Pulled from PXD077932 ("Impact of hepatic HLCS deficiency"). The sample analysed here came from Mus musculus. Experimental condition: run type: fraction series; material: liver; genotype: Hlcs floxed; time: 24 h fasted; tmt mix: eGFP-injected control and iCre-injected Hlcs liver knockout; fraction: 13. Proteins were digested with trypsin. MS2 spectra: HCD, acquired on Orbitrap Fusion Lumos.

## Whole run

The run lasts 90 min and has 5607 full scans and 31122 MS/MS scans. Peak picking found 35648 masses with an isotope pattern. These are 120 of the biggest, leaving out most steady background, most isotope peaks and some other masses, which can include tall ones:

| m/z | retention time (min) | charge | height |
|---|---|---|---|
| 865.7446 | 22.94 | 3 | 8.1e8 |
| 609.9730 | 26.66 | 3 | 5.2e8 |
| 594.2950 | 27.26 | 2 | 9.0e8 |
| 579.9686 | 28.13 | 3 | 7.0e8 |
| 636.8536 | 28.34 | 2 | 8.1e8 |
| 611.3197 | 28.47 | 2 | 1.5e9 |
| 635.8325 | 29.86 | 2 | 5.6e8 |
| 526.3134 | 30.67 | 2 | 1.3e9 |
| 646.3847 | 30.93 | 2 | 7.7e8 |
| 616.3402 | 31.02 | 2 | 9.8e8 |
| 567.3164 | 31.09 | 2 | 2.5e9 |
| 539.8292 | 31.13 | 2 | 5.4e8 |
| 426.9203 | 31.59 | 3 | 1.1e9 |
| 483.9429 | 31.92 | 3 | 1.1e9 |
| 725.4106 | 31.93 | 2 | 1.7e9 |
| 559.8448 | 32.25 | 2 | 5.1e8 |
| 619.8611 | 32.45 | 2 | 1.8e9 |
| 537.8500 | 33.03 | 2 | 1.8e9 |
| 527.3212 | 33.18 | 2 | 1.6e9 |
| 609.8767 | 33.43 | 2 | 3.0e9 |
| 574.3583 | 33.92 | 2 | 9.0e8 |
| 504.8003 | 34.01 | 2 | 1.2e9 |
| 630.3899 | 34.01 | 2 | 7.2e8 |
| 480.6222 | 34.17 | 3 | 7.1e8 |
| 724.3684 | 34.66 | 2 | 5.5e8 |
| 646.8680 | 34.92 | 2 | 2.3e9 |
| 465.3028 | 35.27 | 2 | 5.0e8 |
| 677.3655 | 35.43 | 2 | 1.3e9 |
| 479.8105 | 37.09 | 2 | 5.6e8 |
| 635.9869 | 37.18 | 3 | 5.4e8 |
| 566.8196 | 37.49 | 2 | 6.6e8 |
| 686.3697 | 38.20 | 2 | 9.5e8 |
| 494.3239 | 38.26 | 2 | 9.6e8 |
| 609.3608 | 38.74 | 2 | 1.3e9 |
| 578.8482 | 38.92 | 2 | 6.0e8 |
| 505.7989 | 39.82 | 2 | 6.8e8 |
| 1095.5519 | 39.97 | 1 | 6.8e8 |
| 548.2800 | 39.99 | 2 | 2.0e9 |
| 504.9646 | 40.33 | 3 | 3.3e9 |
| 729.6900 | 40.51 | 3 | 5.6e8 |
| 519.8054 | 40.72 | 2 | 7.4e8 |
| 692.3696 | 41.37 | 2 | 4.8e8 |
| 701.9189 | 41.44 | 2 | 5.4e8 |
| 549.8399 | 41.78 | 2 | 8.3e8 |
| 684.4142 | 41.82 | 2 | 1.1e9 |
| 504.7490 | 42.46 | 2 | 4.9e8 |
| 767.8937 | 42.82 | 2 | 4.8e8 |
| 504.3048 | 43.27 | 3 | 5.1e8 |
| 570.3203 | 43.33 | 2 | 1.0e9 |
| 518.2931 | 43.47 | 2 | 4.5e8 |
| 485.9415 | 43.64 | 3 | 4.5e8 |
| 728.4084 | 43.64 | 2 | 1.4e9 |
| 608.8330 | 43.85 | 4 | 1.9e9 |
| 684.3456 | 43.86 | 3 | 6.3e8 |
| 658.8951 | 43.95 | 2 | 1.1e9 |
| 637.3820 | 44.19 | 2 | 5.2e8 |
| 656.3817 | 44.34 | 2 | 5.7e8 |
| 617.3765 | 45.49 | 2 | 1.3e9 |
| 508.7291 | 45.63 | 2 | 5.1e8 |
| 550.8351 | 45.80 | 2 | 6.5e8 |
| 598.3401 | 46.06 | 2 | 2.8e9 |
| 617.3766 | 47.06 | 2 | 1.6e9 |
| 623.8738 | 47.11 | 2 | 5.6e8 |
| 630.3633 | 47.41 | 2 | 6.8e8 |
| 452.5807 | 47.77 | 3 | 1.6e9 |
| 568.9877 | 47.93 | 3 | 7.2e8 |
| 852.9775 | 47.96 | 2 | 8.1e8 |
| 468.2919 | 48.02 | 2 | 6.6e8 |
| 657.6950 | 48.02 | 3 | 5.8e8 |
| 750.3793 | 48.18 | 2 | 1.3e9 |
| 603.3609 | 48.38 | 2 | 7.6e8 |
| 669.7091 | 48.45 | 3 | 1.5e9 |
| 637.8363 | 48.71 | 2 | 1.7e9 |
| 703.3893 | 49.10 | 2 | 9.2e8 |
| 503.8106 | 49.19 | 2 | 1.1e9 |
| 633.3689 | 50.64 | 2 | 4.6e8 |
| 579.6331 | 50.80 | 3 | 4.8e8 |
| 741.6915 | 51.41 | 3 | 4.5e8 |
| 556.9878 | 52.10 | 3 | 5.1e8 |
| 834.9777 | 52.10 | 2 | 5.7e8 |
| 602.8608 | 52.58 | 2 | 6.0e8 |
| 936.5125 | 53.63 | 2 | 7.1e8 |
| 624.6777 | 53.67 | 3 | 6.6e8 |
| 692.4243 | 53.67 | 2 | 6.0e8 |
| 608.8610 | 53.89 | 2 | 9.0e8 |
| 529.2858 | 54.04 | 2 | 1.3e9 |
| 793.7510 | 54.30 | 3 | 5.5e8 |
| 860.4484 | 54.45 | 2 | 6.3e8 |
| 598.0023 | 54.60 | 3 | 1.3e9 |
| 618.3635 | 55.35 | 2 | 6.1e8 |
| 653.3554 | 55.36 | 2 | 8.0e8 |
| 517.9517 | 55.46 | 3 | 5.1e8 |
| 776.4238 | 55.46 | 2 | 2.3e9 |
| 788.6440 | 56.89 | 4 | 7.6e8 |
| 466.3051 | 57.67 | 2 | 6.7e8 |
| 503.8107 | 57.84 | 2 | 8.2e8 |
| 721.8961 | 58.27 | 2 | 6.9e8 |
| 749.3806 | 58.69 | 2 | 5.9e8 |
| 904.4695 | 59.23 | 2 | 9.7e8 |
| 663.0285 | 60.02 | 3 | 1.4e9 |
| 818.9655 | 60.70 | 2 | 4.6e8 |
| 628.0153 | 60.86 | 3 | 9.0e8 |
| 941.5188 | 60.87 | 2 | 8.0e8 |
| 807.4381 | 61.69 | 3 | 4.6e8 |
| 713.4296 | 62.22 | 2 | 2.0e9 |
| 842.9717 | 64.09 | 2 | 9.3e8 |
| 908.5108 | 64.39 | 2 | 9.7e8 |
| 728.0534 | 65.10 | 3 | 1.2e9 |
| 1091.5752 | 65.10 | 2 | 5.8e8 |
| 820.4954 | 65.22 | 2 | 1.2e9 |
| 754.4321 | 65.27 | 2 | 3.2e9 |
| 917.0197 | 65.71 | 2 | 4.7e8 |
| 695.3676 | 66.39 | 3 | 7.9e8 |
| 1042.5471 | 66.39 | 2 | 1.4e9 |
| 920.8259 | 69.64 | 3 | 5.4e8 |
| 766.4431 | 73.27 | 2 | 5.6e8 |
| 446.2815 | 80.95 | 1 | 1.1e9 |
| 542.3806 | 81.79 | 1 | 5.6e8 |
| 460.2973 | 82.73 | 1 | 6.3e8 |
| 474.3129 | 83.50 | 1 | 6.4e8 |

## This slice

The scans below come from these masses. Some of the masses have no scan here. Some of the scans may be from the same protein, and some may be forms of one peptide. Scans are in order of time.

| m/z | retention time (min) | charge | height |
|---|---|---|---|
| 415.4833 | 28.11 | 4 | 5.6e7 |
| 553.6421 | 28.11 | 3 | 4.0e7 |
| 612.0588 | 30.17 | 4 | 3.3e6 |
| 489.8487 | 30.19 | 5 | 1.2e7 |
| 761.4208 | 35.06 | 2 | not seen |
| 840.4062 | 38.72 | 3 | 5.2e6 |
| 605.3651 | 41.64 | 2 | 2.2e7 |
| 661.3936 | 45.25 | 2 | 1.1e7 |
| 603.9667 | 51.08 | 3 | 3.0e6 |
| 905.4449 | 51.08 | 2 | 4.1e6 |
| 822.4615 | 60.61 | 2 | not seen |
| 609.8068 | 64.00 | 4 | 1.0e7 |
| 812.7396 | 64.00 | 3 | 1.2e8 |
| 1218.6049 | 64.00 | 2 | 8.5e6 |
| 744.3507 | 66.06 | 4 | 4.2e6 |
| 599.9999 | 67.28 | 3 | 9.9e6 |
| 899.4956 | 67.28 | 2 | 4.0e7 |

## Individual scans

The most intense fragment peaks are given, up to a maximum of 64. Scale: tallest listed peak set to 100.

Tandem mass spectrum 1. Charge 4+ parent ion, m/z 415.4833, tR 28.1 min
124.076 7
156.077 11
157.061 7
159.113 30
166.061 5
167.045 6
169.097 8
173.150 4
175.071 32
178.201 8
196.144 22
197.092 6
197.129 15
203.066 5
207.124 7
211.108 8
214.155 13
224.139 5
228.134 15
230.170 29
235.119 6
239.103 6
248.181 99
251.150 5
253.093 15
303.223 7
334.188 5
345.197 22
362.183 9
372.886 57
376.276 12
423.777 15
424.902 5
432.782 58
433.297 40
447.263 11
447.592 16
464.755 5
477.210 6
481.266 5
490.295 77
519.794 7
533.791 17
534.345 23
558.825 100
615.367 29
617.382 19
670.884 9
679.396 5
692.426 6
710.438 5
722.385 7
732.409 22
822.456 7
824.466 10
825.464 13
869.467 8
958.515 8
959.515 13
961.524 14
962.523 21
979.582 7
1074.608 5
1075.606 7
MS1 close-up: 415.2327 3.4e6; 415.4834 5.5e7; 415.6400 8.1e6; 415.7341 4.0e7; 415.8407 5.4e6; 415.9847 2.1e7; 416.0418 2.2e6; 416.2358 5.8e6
Leading candidate: [TMT6plex]-DSVQIHDTTGK[TMT6plex]
Probability: 90%
Interpreted peaks: 230.170 cleaved tag, 345.197 b1, 376.276 y1, 433.297 y2, 534.345 y3, 617.382 y4-18, 732.409 y5-18, 869.467 y6-18

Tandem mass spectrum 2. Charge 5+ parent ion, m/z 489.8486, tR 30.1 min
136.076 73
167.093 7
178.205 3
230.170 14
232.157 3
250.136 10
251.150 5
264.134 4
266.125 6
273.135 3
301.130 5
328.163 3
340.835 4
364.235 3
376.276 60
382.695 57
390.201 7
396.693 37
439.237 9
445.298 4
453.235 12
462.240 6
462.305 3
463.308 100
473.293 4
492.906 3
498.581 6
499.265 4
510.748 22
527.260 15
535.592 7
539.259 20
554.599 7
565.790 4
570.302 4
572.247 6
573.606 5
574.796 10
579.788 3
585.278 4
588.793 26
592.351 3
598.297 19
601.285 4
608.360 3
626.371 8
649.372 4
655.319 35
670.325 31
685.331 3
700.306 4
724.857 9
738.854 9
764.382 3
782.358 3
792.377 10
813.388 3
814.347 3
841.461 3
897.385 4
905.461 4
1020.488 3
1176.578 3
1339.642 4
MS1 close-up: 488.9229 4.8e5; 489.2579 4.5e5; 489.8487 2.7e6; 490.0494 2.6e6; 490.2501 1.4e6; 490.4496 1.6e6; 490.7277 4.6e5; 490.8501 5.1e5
Leading candidate: [TMT6plex]-C[Carbamidomethyl]HAGHLN[Deamidated]GVYHQGGTYSK[TMT6plex]
Probability: 99%
Interpreted peaks: 136.076 imm. Y, 230.170 cleaved tag, 232.157 y2^2, 251.150 internal HL, 264.134 b2^2, 266.125 internal HQ, 273.135 internal YH-28, 301.130 internal YH, 328.163 b4^2, 340.835 b7^3, 376.276 y1, 390.201 b1, 396.693 b5^2, 445.298 y2-18, 453.235 b6^2, 463.308 y2, 492.906 b11^3, 499.265 a2, 510.748 b7^2, 527.260 b2, 535.592 b12^3, 539.259 b8^2, 554.599 b13^3, 570.302 a3, 573.606 b14^3, 579.788 b9-18^2, 588.793 b9^2, 598.297 b3, 608.360 y3-18, 626.371 y3, 655.319 b4, 670.325 b10^2, 738.854 b11^2, 764.382 a5, 792.377 b5, 841.461 y6, 905.461 b6, 1020.488 b7, 1176.578 b9, 1339.642 b10

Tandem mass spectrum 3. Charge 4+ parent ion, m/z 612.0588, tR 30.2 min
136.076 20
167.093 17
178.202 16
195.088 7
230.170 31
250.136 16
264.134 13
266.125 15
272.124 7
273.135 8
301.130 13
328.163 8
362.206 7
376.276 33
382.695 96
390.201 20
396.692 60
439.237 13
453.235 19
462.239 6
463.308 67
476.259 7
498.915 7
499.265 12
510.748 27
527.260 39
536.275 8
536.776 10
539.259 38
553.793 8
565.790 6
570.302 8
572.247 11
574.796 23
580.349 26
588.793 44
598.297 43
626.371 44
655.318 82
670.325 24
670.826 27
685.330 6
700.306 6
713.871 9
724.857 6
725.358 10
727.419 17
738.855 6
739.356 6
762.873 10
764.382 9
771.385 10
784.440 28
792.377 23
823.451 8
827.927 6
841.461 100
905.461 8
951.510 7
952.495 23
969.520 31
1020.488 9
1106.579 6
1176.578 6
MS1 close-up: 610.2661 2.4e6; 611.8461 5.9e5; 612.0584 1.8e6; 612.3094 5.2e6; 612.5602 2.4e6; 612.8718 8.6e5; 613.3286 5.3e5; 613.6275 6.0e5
The same neutral mass as scan 2, in a different charge state and at about the same time. Shared peaks include scan 2's b9, b9^2, b10^2, b11^2, y1, y2, y3 and y6.
Leading candidate: [TMT6plex]-C[Carbamidomethyl]HAGHLN[Deamidated]GVYHQGGTYSK[TMT6plex]
Probability: 99%
Interpreted peaks: 136.076 imm. Y, 167.093 internal GH-28, 195.088 internal GH, 230.170 cleaved tag, 264.134 b2^2, 266.125 internal HQ, 272.124 internal N[Deamidated]GV, 273.135 internal YH-28, 301.130 internal YH, 328.163 b4^2, 362.206 a1, 376.276 y1, 390.201 b1, 396.692 b5^2, 453.235 b6^2, 463.308 y2, 476.259 y7-18^2, 499.265 a2, 510.748 b7^2, 527.260 b2, 539.259 b8^2, 553.793 y8^2, 570.302 a3, 588.793 b9^2, 598.297 b3, 626.371 y3, 655.318 b4, 670.325 b10^2, 670.826 b10^2 M+1, 727.419 y4, 738.855 b11^2, 739.356 b11^2 M+1, 764.382 a5, 784.440 y5, 792.377 b5, 823.451 y6-18, 841.461 y6, 905.461 b6, 951.510 y7-18, 952.495 y7-17, 969.520 y7, 1020.488 b7, 1106.579 y8, 1176.578 b9

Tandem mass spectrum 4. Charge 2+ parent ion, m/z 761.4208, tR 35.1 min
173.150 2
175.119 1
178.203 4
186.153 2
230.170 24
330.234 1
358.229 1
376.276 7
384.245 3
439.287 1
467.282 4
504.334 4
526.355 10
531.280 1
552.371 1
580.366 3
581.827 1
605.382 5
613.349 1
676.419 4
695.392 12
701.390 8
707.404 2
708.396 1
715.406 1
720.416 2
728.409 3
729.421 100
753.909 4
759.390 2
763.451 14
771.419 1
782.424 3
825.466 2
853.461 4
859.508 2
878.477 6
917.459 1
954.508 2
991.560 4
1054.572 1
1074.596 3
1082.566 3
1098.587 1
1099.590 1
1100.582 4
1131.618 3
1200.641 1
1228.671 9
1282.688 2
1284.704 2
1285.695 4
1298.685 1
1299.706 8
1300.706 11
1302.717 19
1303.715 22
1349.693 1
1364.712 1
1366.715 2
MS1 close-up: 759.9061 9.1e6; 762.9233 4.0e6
Leading candidate: [TMT6plex]-PGM[Oxidation]IDSATQK[TMT6plex]
Probability: 90%
Interpreted peaks: 230.170 cleaved tag, 376.276 y1, 384.245 b2, 467.282 b3-64, 504.334 y2, 531.280 b3, 580.366 b4-64, 605.382 y3, 676.419 y4, 695.392 b5-64, 729.421 p-64^2, 759.390 b5, 763.451 y5, 782.424 b6-64, 853.461 b7-64, 878.477 y6, 917.459 b7, 954.508 b8-64, 991.560 y7, 1074.596 y8-64, 1082.566 b9-64, 1131.618 y9-64

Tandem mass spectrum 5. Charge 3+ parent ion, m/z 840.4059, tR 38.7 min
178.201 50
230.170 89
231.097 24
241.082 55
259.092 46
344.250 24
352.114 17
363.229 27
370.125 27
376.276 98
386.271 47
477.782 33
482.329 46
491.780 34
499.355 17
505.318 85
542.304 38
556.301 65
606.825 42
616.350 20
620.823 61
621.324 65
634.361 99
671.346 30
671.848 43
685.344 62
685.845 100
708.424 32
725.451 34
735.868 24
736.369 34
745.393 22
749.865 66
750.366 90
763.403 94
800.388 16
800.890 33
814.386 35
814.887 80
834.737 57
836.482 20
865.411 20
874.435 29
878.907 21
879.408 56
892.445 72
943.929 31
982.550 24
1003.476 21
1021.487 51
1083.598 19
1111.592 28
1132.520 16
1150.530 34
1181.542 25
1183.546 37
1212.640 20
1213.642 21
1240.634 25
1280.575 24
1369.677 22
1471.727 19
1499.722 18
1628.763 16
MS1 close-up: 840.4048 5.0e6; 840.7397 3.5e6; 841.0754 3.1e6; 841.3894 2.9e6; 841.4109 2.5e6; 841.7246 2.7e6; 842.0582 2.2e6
Leading candidate: [TMT6plex]-RLPEQEEEEEEEEEEK[TMT6plex]
Probability: 99%
Interpreted peaks: 230.170 cleaved tag, 231.097 internal EE-28, 241.082 internal EE-18, 259.092 internal EE, 363.229 b4^2, 376.276 y1, 386.271 b1, 482.329 b2-17, 491.780 b6^2, 499.355 b2, 505.318 y2, 556.301 b7^2, 616.350 y3-18, 620.823 b8^2, 621.324 b8^2 M+1, 634.361 y3, 685.344 b9^2, 685.845 b9^2 M+1, 708.424 b4-17, 725.451 b4, 745.393 y4-18, 749.865 b10^2, 750.366 b10^2 M+1, 763.403 y4, 814.386 b11^2, 834.737 p-17^3, 836.482 b5-17, 874.435 y5-18, 878.907 b12^2, 892.445 y5, 982.550 b6, 1003.476 y6-18, 1021.487 y6, 1083.598 a7, 1111.592 b7, 1132.520 y7-18, 1150.530 y7, 1212.640 a8, 1213.642 a8 M+1, 1240.634 b8, 1369.677 b9

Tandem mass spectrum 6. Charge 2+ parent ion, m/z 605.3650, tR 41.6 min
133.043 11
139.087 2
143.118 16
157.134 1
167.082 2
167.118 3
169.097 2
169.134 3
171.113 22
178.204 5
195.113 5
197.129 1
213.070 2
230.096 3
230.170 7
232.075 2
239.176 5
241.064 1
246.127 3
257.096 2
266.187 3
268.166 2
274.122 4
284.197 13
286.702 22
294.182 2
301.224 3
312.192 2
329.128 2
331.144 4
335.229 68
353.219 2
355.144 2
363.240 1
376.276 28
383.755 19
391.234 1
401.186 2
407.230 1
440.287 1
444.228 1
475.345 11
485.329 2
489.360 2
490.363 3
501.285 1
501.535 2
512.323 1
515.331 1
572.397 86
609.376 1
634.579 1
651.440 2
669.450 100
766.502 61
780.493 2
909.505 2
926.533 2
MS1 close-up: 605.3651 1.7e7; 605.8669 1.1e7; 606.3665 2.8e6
Leading candidate: AVLC[Carbamidomethyl]PPPVK[TMT6plex]
Probability: 99%
Interpreted peaks: 133.043 imm. C(cam), 143.118 a2, 167.118 internal PP-28, 169.134 internal PV-28, 171.113 b2, 195.113 internal PP, 197.129 internal PV, 230.170 cleaved tag, 246.127 internal LC[Carbamidomethyl]-28, 266.187 b3-18, 274.122 internal LC[Carbamidomethyl], 284.197 b3, 294.182 internal PPV, 335.229 y4^2, 355.144 internal C[Carbamidomethyl]PP, 376.276 y1, 383.755 y5^2, 391.234 internal PPPV, 444.228 b4, 475.345 y2, 572.397 y3, 651.440 y4-18, 669.450 y4, 766.502 y5, 909.505 y6-17, 926.533 y6

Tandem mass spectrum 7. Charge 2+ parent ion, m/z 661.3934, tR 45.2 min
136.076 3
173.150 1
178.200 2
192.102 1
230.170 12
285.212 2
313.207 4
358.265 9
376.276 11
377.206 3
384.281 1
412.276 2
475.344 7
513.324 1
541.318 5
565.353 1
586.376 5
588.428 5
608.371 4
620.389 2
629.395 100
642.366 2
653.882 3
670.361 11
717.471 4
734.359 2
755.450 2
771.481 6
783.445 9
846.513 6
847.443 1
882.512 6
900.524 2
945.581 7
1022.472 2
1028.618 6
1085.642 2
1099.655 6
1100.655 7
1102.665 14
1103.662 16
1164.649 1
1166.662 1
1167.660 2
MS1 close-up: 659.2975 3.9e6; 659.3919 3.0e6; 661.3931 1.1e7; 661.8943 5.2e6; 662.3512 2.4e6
Leading candidate: [TMT6plex]-M[Oxidation]VEEIVK[TMT6plex]
Probability: 99%
Interpreted peaks: 230.170 cleaved tag, 358.265 y1-18, 376.276 y1, 377.206 b1, 412.276 b2-64, 475.344 y2, 541.318 b3-64, 588.428 y3, 629.395 p-64^2, 670.361 b4-64, 717.471 y4, 734.359 b4, 783.445 b5-64, 846.513 y5, 847.443 b5, 882.512 b6-64, 945.581 y6

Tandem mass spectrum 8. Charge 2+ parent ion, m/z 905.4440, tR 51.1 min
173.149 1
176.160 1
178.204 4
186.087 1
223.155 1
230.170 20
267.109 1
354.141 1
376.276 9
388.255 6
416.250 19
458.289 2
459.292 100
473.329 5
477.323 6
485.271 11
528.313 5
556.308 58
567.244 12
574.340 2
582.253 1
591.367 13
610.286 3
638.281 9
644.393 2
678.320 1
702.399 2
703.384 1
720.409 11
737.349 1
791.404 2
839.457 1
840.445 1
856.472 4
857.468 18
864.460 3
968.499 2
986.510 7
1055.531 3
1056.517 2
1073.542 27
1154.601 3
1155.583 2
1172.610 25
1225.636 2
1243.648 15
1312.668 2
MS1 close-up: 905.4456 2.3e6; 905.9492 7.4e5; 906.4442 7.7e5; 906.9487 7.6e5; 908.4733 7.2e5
Leading candidate: [TMT6plex]-WC[Trioxidation]AVSEHENTK[TMT6plex]
Probability: 90%
Interpreted peaks: 230.170 cleaved tag, 267.109 internal EH, 354.141 internal SEH, 376.276 y1, 388.255 a1, 416.250 b1, 477.323 y2, 567.244 b2, 574.340 y3-17, 591.367 y3, 610.286 a3, 638.281 b3, 702.399 y4-18, 703.384 y4-17, 720.409 y4, 737.349 b4, 839.457 y5-18, 840.445 y5-17, 857.468 y5, 968.499 y6-18, 986.510 y6, 1055.531 y7-18, 1056.517 y7-17, 1073.542 y7, 1154.601 y8-18, 1155.583 y8-17, 1172.610 y8, 1225.636 y9-18, 1243.648 y9

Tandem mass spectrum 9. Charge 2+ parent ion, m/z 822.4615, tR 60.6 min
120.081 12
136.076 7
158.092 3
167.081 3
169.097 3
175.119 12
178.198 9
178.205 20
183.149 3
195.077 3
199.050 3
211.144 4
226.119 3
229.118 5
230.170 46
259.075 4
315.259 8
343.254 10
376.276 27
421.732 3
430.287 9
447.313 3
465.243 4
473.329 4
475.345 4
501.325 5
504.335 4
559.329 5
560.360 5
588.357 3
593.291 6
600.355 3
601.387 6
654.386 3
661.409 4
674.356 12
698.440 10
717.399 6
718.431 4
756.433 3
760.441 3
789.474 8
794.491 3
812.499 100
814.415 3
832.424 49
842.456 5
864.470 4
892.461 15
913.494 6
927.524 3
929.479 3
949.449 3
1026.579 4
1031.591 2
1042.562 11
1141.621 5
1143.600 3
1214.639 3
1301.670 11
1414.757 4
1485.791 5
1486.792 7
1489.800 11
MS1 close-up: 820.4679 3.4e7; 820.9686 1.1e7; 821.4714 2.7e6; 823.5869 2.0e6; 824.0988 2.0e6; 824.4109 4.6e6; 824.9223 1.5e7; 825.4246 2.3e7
Leading candidate: [TMT6plex]-LSASEDPLVQSLR
Probability: 99%
Interpreted peaks: 158.092 y1-17, 175.119 y1, 183.149 internal PL-28, 211.144 internal PL, 230.170 cleaved tag, 315.259 a1, 343.254 b1, 430.287 b2, 473.329 a3, 501.325 b3, 560.360 a4, 588.357 b4, 717.399 b5, 794.491 y7-18, 812.499 y7, 814.415 b6-18, 832.424 b6, 927.524 y8, 929.479 b7, 1042.562 b8, 1141.621 b9, 1143.600 y10, 1214.639 y11, 1301.670 y12

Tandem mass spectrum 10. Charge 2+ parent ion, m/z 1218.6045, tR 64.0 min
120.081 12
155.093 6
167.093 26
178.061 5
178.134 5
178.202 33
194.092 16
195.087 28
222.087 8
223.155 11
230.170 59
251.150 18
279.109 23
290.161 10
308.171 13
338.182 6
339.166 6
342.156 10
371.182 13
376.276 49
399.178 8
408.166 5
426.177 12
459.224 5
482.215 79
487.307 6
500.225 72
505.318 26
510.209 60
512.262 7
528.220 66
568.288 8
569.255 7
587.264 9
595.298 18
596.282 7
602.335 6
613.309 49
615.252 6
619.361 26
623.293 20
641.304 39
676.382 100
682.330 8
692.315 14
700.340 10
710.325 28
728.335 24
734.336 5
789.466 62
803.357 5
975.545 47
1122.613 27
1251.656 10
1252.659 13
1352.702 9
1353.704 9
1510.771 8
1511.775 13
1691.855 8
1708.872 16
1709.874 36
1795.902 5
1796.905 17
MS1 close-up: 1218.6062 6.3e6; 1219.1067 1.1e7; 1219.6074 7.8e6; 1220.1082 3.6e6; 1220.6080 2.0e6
Leading candidate: EGFGHLSPTGTTEFWLGNEK[TMT6plex]
Probability: 99%
Interpreted peaks: 120.081 imm. F, 167.093 internal GH-28, 195.087 internal GH, 223.155 internal HL-28, 230.170 cleaved tag, 251.150 internal HL, 308.171 internal GHL, 338.182 internal HLS, 342.156 internal FGH, 376.276 y1, 399.178 internal GFGH, 487.307 y2-18, 500.225 a5, 505.318 y2, 510.209 b5-18, 528.220 b5, 587.264 internal PTGTTE, 602.335 y3-17, 613.309 a6, 619.361 y3, 623.293 b6-18, 641.304 b6, 676.382 y4, 700.340 a7, 710.325 b7-18, 728.335 b7, 789.466 y5, 975.545 y6, 1122.613 y7, 1251.656 y8, 1252.659 y8 M+1, 1352.702 y9, 1353.704 y9 M+1, 1510.771 y11, 1511.775 y11 M+1, 1691.855 y13-17, 1708.872 y13, 1795.902 y14

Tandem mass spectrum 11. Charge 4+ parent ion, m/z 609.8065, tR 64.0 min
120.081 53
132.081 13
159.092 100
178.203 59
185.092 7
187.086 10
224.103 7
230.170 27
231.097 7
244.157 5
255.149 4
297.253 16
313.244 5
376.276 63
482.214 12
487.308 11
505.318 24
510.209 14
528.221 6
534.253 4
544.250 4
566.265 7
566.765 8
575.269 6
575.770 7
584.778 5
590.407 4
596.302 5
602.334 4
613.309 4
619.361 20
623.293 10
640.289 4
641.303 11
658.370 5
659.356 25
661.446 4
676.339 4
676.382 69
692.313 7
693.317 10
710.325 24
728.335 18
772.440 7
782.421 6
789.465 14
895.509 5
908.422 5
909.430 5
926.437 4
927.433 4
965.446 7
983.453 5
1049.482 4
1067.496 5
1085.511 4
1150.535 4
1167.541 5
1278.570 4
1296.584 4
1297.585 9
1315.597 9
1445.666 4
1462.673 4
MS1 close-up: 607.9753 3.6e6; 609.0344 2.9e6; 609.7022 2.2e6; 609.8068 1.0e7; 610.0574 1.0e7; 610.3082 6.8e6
The same neutral mass as scan 10, at another charge and at about the same time. Shared peaks include that scan's b5, b6, b7, y1, y2, y3, y4 and y5.
Leading candidate: EGFGHLSPTGTTEFWLGNEK[TMT6plex]
Probability: 99%
Interpreted peaks: 120.081 imm. F, 159.092 imm. W, 185.092 internal SP, 230.170 cleaved tag, 231.097 internal TE, 244.157 y2-18^2, 376.276 y1, 487.308 y2-18, 505.318 y2, 510.209 b5-18, 528.221 b5, 602.334 y3-17, 613.309 a6, 619.361 y3, 623.293 b6-18, 641.303 b6, 658.370 y4-18, 659.356 y4-17, 676.382 y4, 710.325 b7-18, 728.335 b7, 772.440 y5-17, 789.465 y5, 908.422 b9-18, 909.430 b17^2, 926.437 b9, 927.433 b9 M+1, 965.446 b10-18, 983.453 b10, 1167.541 b12-18, 1296.584 b13-18

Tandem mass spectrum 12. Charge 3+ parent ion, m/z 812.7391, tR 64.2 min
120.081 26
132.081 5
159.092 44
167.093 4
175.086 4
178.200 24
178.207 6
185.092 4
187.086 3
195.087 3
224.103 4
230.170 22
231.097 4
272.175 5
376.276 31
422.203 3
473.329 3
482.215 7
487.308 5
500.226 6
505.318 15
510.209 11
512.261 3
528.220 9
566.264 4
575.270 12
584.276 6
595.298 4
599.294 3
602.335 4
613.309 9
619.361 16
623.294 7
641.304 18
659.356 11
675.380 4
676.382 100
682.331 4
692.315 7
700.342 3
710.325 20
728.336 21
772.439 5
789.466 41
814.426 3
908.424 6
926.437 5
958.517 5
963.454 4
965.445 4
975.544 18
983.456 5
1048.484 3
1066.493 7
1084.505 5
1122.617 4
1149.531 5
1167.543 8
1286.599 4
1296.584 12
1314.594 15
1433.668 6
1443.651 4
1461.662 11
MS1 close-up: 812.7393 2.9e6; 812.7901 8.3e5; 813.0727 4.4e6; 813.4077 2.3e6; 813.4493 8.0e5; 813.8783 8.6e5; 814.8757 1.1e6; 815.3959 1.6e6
The same neutral mass as scan 10, in a different charge state and at about the same time. Shared peaks include scan 10's b7, y1, y2, y3, y4, y5, y6 and y7.
Leading candidate: EGFGHLSPTGTTEFWLGNEK[TMT6plex]
Probability: 99%
Interpreted peaks: 120.081 imm. F, 159.092 imm. W, 167.093 internal GH-28, 185.092 internal SP, 195.087 internal GH, 230.170 cleaved tag, 231.097 internal TE, 376.276 y1, 487.308 y2-18, 500.226 a5, 505.318 y2, 510.209 b5-18, 528.220 b5, 584.276 b12-18^2, 602.335 y3-17, 613.309 a6, 619.361 y3, 623.294 b6-18, 641.304 b6, 659.356 y4-17, 676.382 y4, 700.342 a7, 710.325 b7-18, 728.336 b7, 772.439 y5-17, 789.466 y5, 908.424 b9-18, 926.437 b9, 958.517 y6-17, 965.445 b10-18, 975.544 y6, 983.456 b10, 1066.493 b11-18, 1084.505 b11, 1122.617 y7, 1167.543 b12-18, 1286.599 a13, 1296.584 b13-18, 1314.594 b13, 1433.668 a14, 1443.651 b14-18, 1461.662 b14

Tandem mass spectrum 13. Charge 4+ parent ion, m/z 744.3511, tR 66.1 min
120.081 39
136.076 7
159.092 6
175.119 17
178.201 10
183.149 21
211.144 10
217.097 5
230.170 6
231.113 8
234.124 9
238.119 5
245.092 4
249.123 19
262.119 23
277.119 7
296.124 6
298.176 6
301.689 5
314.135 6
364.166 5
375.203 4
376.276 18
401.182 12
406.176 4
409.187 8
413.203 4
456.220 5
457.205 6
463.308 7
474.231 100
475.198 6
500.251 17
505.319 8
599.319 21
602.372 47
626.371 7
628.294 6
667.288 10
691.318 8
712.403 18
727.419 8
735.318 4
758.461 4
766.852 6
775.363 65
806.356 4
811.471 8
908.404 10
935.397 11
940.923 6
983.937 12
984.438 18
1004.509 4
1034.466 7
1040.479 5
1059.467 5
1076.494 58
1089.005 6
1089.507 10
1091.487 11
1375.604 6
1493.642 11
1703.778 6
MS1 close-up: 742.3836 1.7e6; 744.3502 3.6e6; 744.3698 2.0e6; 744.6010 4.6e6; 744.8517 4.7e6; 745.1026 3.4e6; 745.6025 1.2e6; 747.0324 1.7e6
Leading candidate: EFFNFLPLSSQDPAPIREC[Carbamidomethyl]HDPSDR
Probability: 90%
Interpreted peaks: 120.081 imm. F, 175.119 y1, 249.123 a2, 277.119 b2, 296.124 y7^3, 298.176 internal PLS, 375.203 internal NFL, 406.176 b3-18, 409.187 internal FFN, 456.220 y4-18, 457.205 y4-17, 474.231 y4, 628.294 internal PLSSQD, 667.288 b5-18, 691.318 y11^2, 766.852 y13-17^2, 775.363 y13^2, 983.937 y17^2, 984.438 y17^2 M+1, 1040.479 y18^2, 1089.005 y19^2, 1089.507 y19^2 M+1

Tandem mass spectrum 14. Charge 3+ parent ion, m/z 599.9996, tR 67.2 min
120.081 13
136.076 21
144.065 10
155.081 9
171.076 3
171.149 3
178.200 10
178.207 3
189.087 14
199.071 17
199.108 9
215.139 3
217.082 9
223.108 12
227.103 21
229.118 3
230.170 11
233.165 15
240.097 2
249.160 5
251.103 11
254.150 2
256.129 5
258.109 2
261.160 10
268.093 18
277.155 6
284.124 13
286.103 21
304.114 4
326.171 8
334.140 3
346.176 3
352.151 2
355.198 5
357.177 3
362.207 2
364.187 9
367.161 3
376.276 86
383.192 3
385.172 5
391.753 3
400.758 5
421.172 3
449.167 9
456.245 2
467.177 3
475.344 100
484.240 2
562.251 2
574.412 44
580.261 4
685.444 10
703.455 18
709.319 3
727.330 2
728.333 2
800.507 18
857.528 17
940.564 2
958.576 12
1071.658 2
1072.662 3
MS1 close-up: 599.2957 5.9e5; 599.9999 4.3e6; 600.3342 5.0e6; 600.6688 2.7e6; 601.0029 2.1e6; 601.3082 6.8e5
Leading candidate: DTSYLFITGPEVVK[TMT6plex]
Probability: 99%
Interpreted peaks: 120.081 imm. F, 136.076 imm. Y, 155.081 internal GP, 189.087 a2, 199.071 b2-18, 199.108 internal PE-28, 215.139 internal IT, 217.082 b2, 223.108 internal SY-28, 227.103 internal PE, 229.118 internal EV, 230.170 cleaved tag, 233.165 internal LF-28, 249.160 internal YL-28, 251.103 internal SY, 256.129 internal TGP, 261.160 internal LF, 277.155 internal YL, 284.124 internal GPE, 286.103 b3-18, 304.114 b3, 326.171 internal PEV, 334.140 internal TSY-18, 346.176 internal SYL-18, 352.151 internal TSY, 362.207 internal FIT, 364.187 internal SYL, 376.276 y1, 383.192 internal GPEV, 385.172 internal TGPE, 391.753 y5-18^2, 400.758 y5^2, 449.167 b4-18, 467.177 b4, 475.344 y2, 562.251 b5-18, 574.412 y3, 580.261 b5, 685.444 y4-18, 703.455 y4, 709.319 b6-18, 727.330 b6, 800.507 y5, 857.528 y6, 940.564 y7-18, 958.576 y7, 1071.658 y8, 1072.662 y8 M+1

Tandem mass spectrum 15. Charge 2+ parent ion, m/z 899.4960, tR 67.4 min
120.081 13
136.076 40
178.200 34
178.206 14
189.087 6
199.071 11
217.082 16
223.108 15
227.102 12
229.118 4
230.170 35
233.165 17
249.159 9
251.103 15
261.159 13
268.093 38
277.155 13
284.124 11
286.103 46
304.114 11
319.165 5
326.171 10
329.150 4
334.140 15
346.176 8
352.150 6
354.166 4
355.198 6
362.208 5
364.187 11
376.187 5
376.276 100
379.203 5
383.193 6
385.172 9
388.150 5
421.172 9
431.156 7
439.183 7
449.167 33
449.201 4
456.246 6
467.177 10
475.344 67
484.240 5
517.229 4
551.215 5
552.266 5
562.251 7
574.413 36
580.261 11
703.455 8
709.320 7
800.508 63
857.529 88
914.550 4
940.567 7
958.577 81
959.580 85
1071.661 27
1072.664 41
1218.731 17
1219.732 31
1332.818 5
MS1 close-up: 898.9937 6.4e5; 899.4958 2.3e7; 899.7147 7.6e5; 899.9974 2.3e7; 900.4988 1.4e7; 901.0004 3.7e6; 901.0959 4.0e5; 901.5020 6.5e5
The same neutral mass as scan 14, in a different charge state and at about the same time. The peaks in common include scan 14's y1, y2, y3, y4, y5, y6, y7 and y8.
Leading candidate: DTSYLFITGPEVVK[TMT6plex]
Probability: 99%
Interpreted peaks: 120.081 imm. F, 136.076 imm. Y, 189.087 a2, 199.071 b2-18, 217.082 b2, 223.108 internal SY-28, 227.102 internal PE, 229.118 internal EV, 230.170 cleaved tag, 233.165 internal LF-28, 249.159 internal YL-28, 251.103 internal SY, 261.159 internal LF, 277.155 internal YL, 284.124 internal GPE, 286.103 b3-18, 304.114 b3, 326.171 internal PEV, 334.140 internal TSY-18, 346.176 internal SYL-18, 352.150 internal TSY, 362.208 internal FIT, 364.187 internal SYL, 376.276 y1, 383.193 internal GPEV, 385.172 internal TGPE, 439.183 a4, 449.167 b4-18, 467.177 b4, 475.344 y2, 552.266 a5, 562.251 b5-18, 574.413 y3, 580.261 b5, 703.455 y4, 709.320 b6-18, 800.508 y5, 857.529 y6, 940.567 y7-18, 958.577 y7, 959.580 y7 M+1, 1071.661 y8, 1218.731 y9

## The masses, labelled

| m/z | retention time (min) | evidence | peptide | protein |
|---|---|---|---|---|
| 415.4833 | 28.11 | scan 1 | [TMT6plex]-DSVQIHDTTGK[TMT6plex] | Fgg |
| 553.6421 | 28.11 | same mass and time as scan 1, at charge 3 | [TMT6plex]-DSVQIHDTTGK[TMT6plex] | Fgg |
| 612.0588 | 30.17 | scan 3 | [TMT6plex]-C[Carbamidomethyl]HAGHLN[Deamidated]GVYHQGGTYSK[TMT6plex] | Fgg |
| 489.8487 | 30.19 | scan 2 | [TMT6plex]-C[Carbamidomethyl]HAGHLN[Deamidated]GVYHQGGTYSK[TMT6plex] | Fgg |
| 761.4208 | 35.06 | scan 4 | [TMT6plex]-PGM[Oxidation]IDSATQK[TMT6plex] | Fgg |
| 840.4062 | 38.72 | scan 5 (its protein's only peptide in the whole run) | [TMT6plex]-RLPEQEEEEEEEEEEK[TMT6plex] | Ppm1f (rests on one peptide) |
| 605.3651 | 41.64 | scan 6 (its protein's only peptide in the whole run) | AVLC[Carbamidomethyl]PPPVK[TMT6plex] | Rac1 (or a close relative) (rests on one peptide) |
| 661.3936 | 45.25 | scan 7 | [TMT6plex]-M[Oxidation]VEEIVK[TMT6plex] | Fgg |
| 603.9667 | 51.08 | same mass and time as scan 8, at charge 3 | [TMT6plex]-WC[Trioxidation]AVSEHENTK[TMT6plex] | Tf |
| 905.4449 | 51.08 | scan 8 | [TMT6plex]-WC[Trioxidation]AVSEHENTK[TMT6plex] | Tf |
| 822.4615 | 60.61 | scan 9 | [TMT6plex]-LSASEDPLVQSLR | Lss |
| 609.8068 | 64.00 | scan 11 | EGFGHLSPTGTTEFWLGNEK[TMT6plex] | Fgg |
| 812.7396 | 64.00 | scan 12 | EGFGHLSPTGTTEFWLGNEK[TMT6plex] | Fgg |
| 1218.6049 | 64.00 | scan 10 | EGFGHLSPTGTTEFWLGNEK[TMT6plex] | Fgg |
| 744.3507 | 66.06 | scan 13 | EFFNFLPLSSQDPAPIREC[Carbamidomethyl]HDPSDR | Pccb |
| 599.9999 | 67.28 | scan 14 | DTSYLFITGPEVVK[TMT6plex] | Pccb |
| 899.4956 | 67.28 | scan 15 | DTSYLFITGPEVVK[TMT6plex] | Pccb |

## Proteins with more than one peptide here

- Scans 1, 2, 3, 4, 7, 10, 11 and 12: 5 peptides of Fibrinogen gamma chain (Fgg, Q8VCM7). These scans cover residues 101-110, 114-120, 166-176, 238-257 and 364-381 of its 436 residues.
- Scans 13, 14 and 15: 2 peptides of Propionyl-CoA carboxylase beta chain, mitochondrial (Pccb, Q99MN9). These scans cover residues 221-234 and 275-299 of its 541 residues.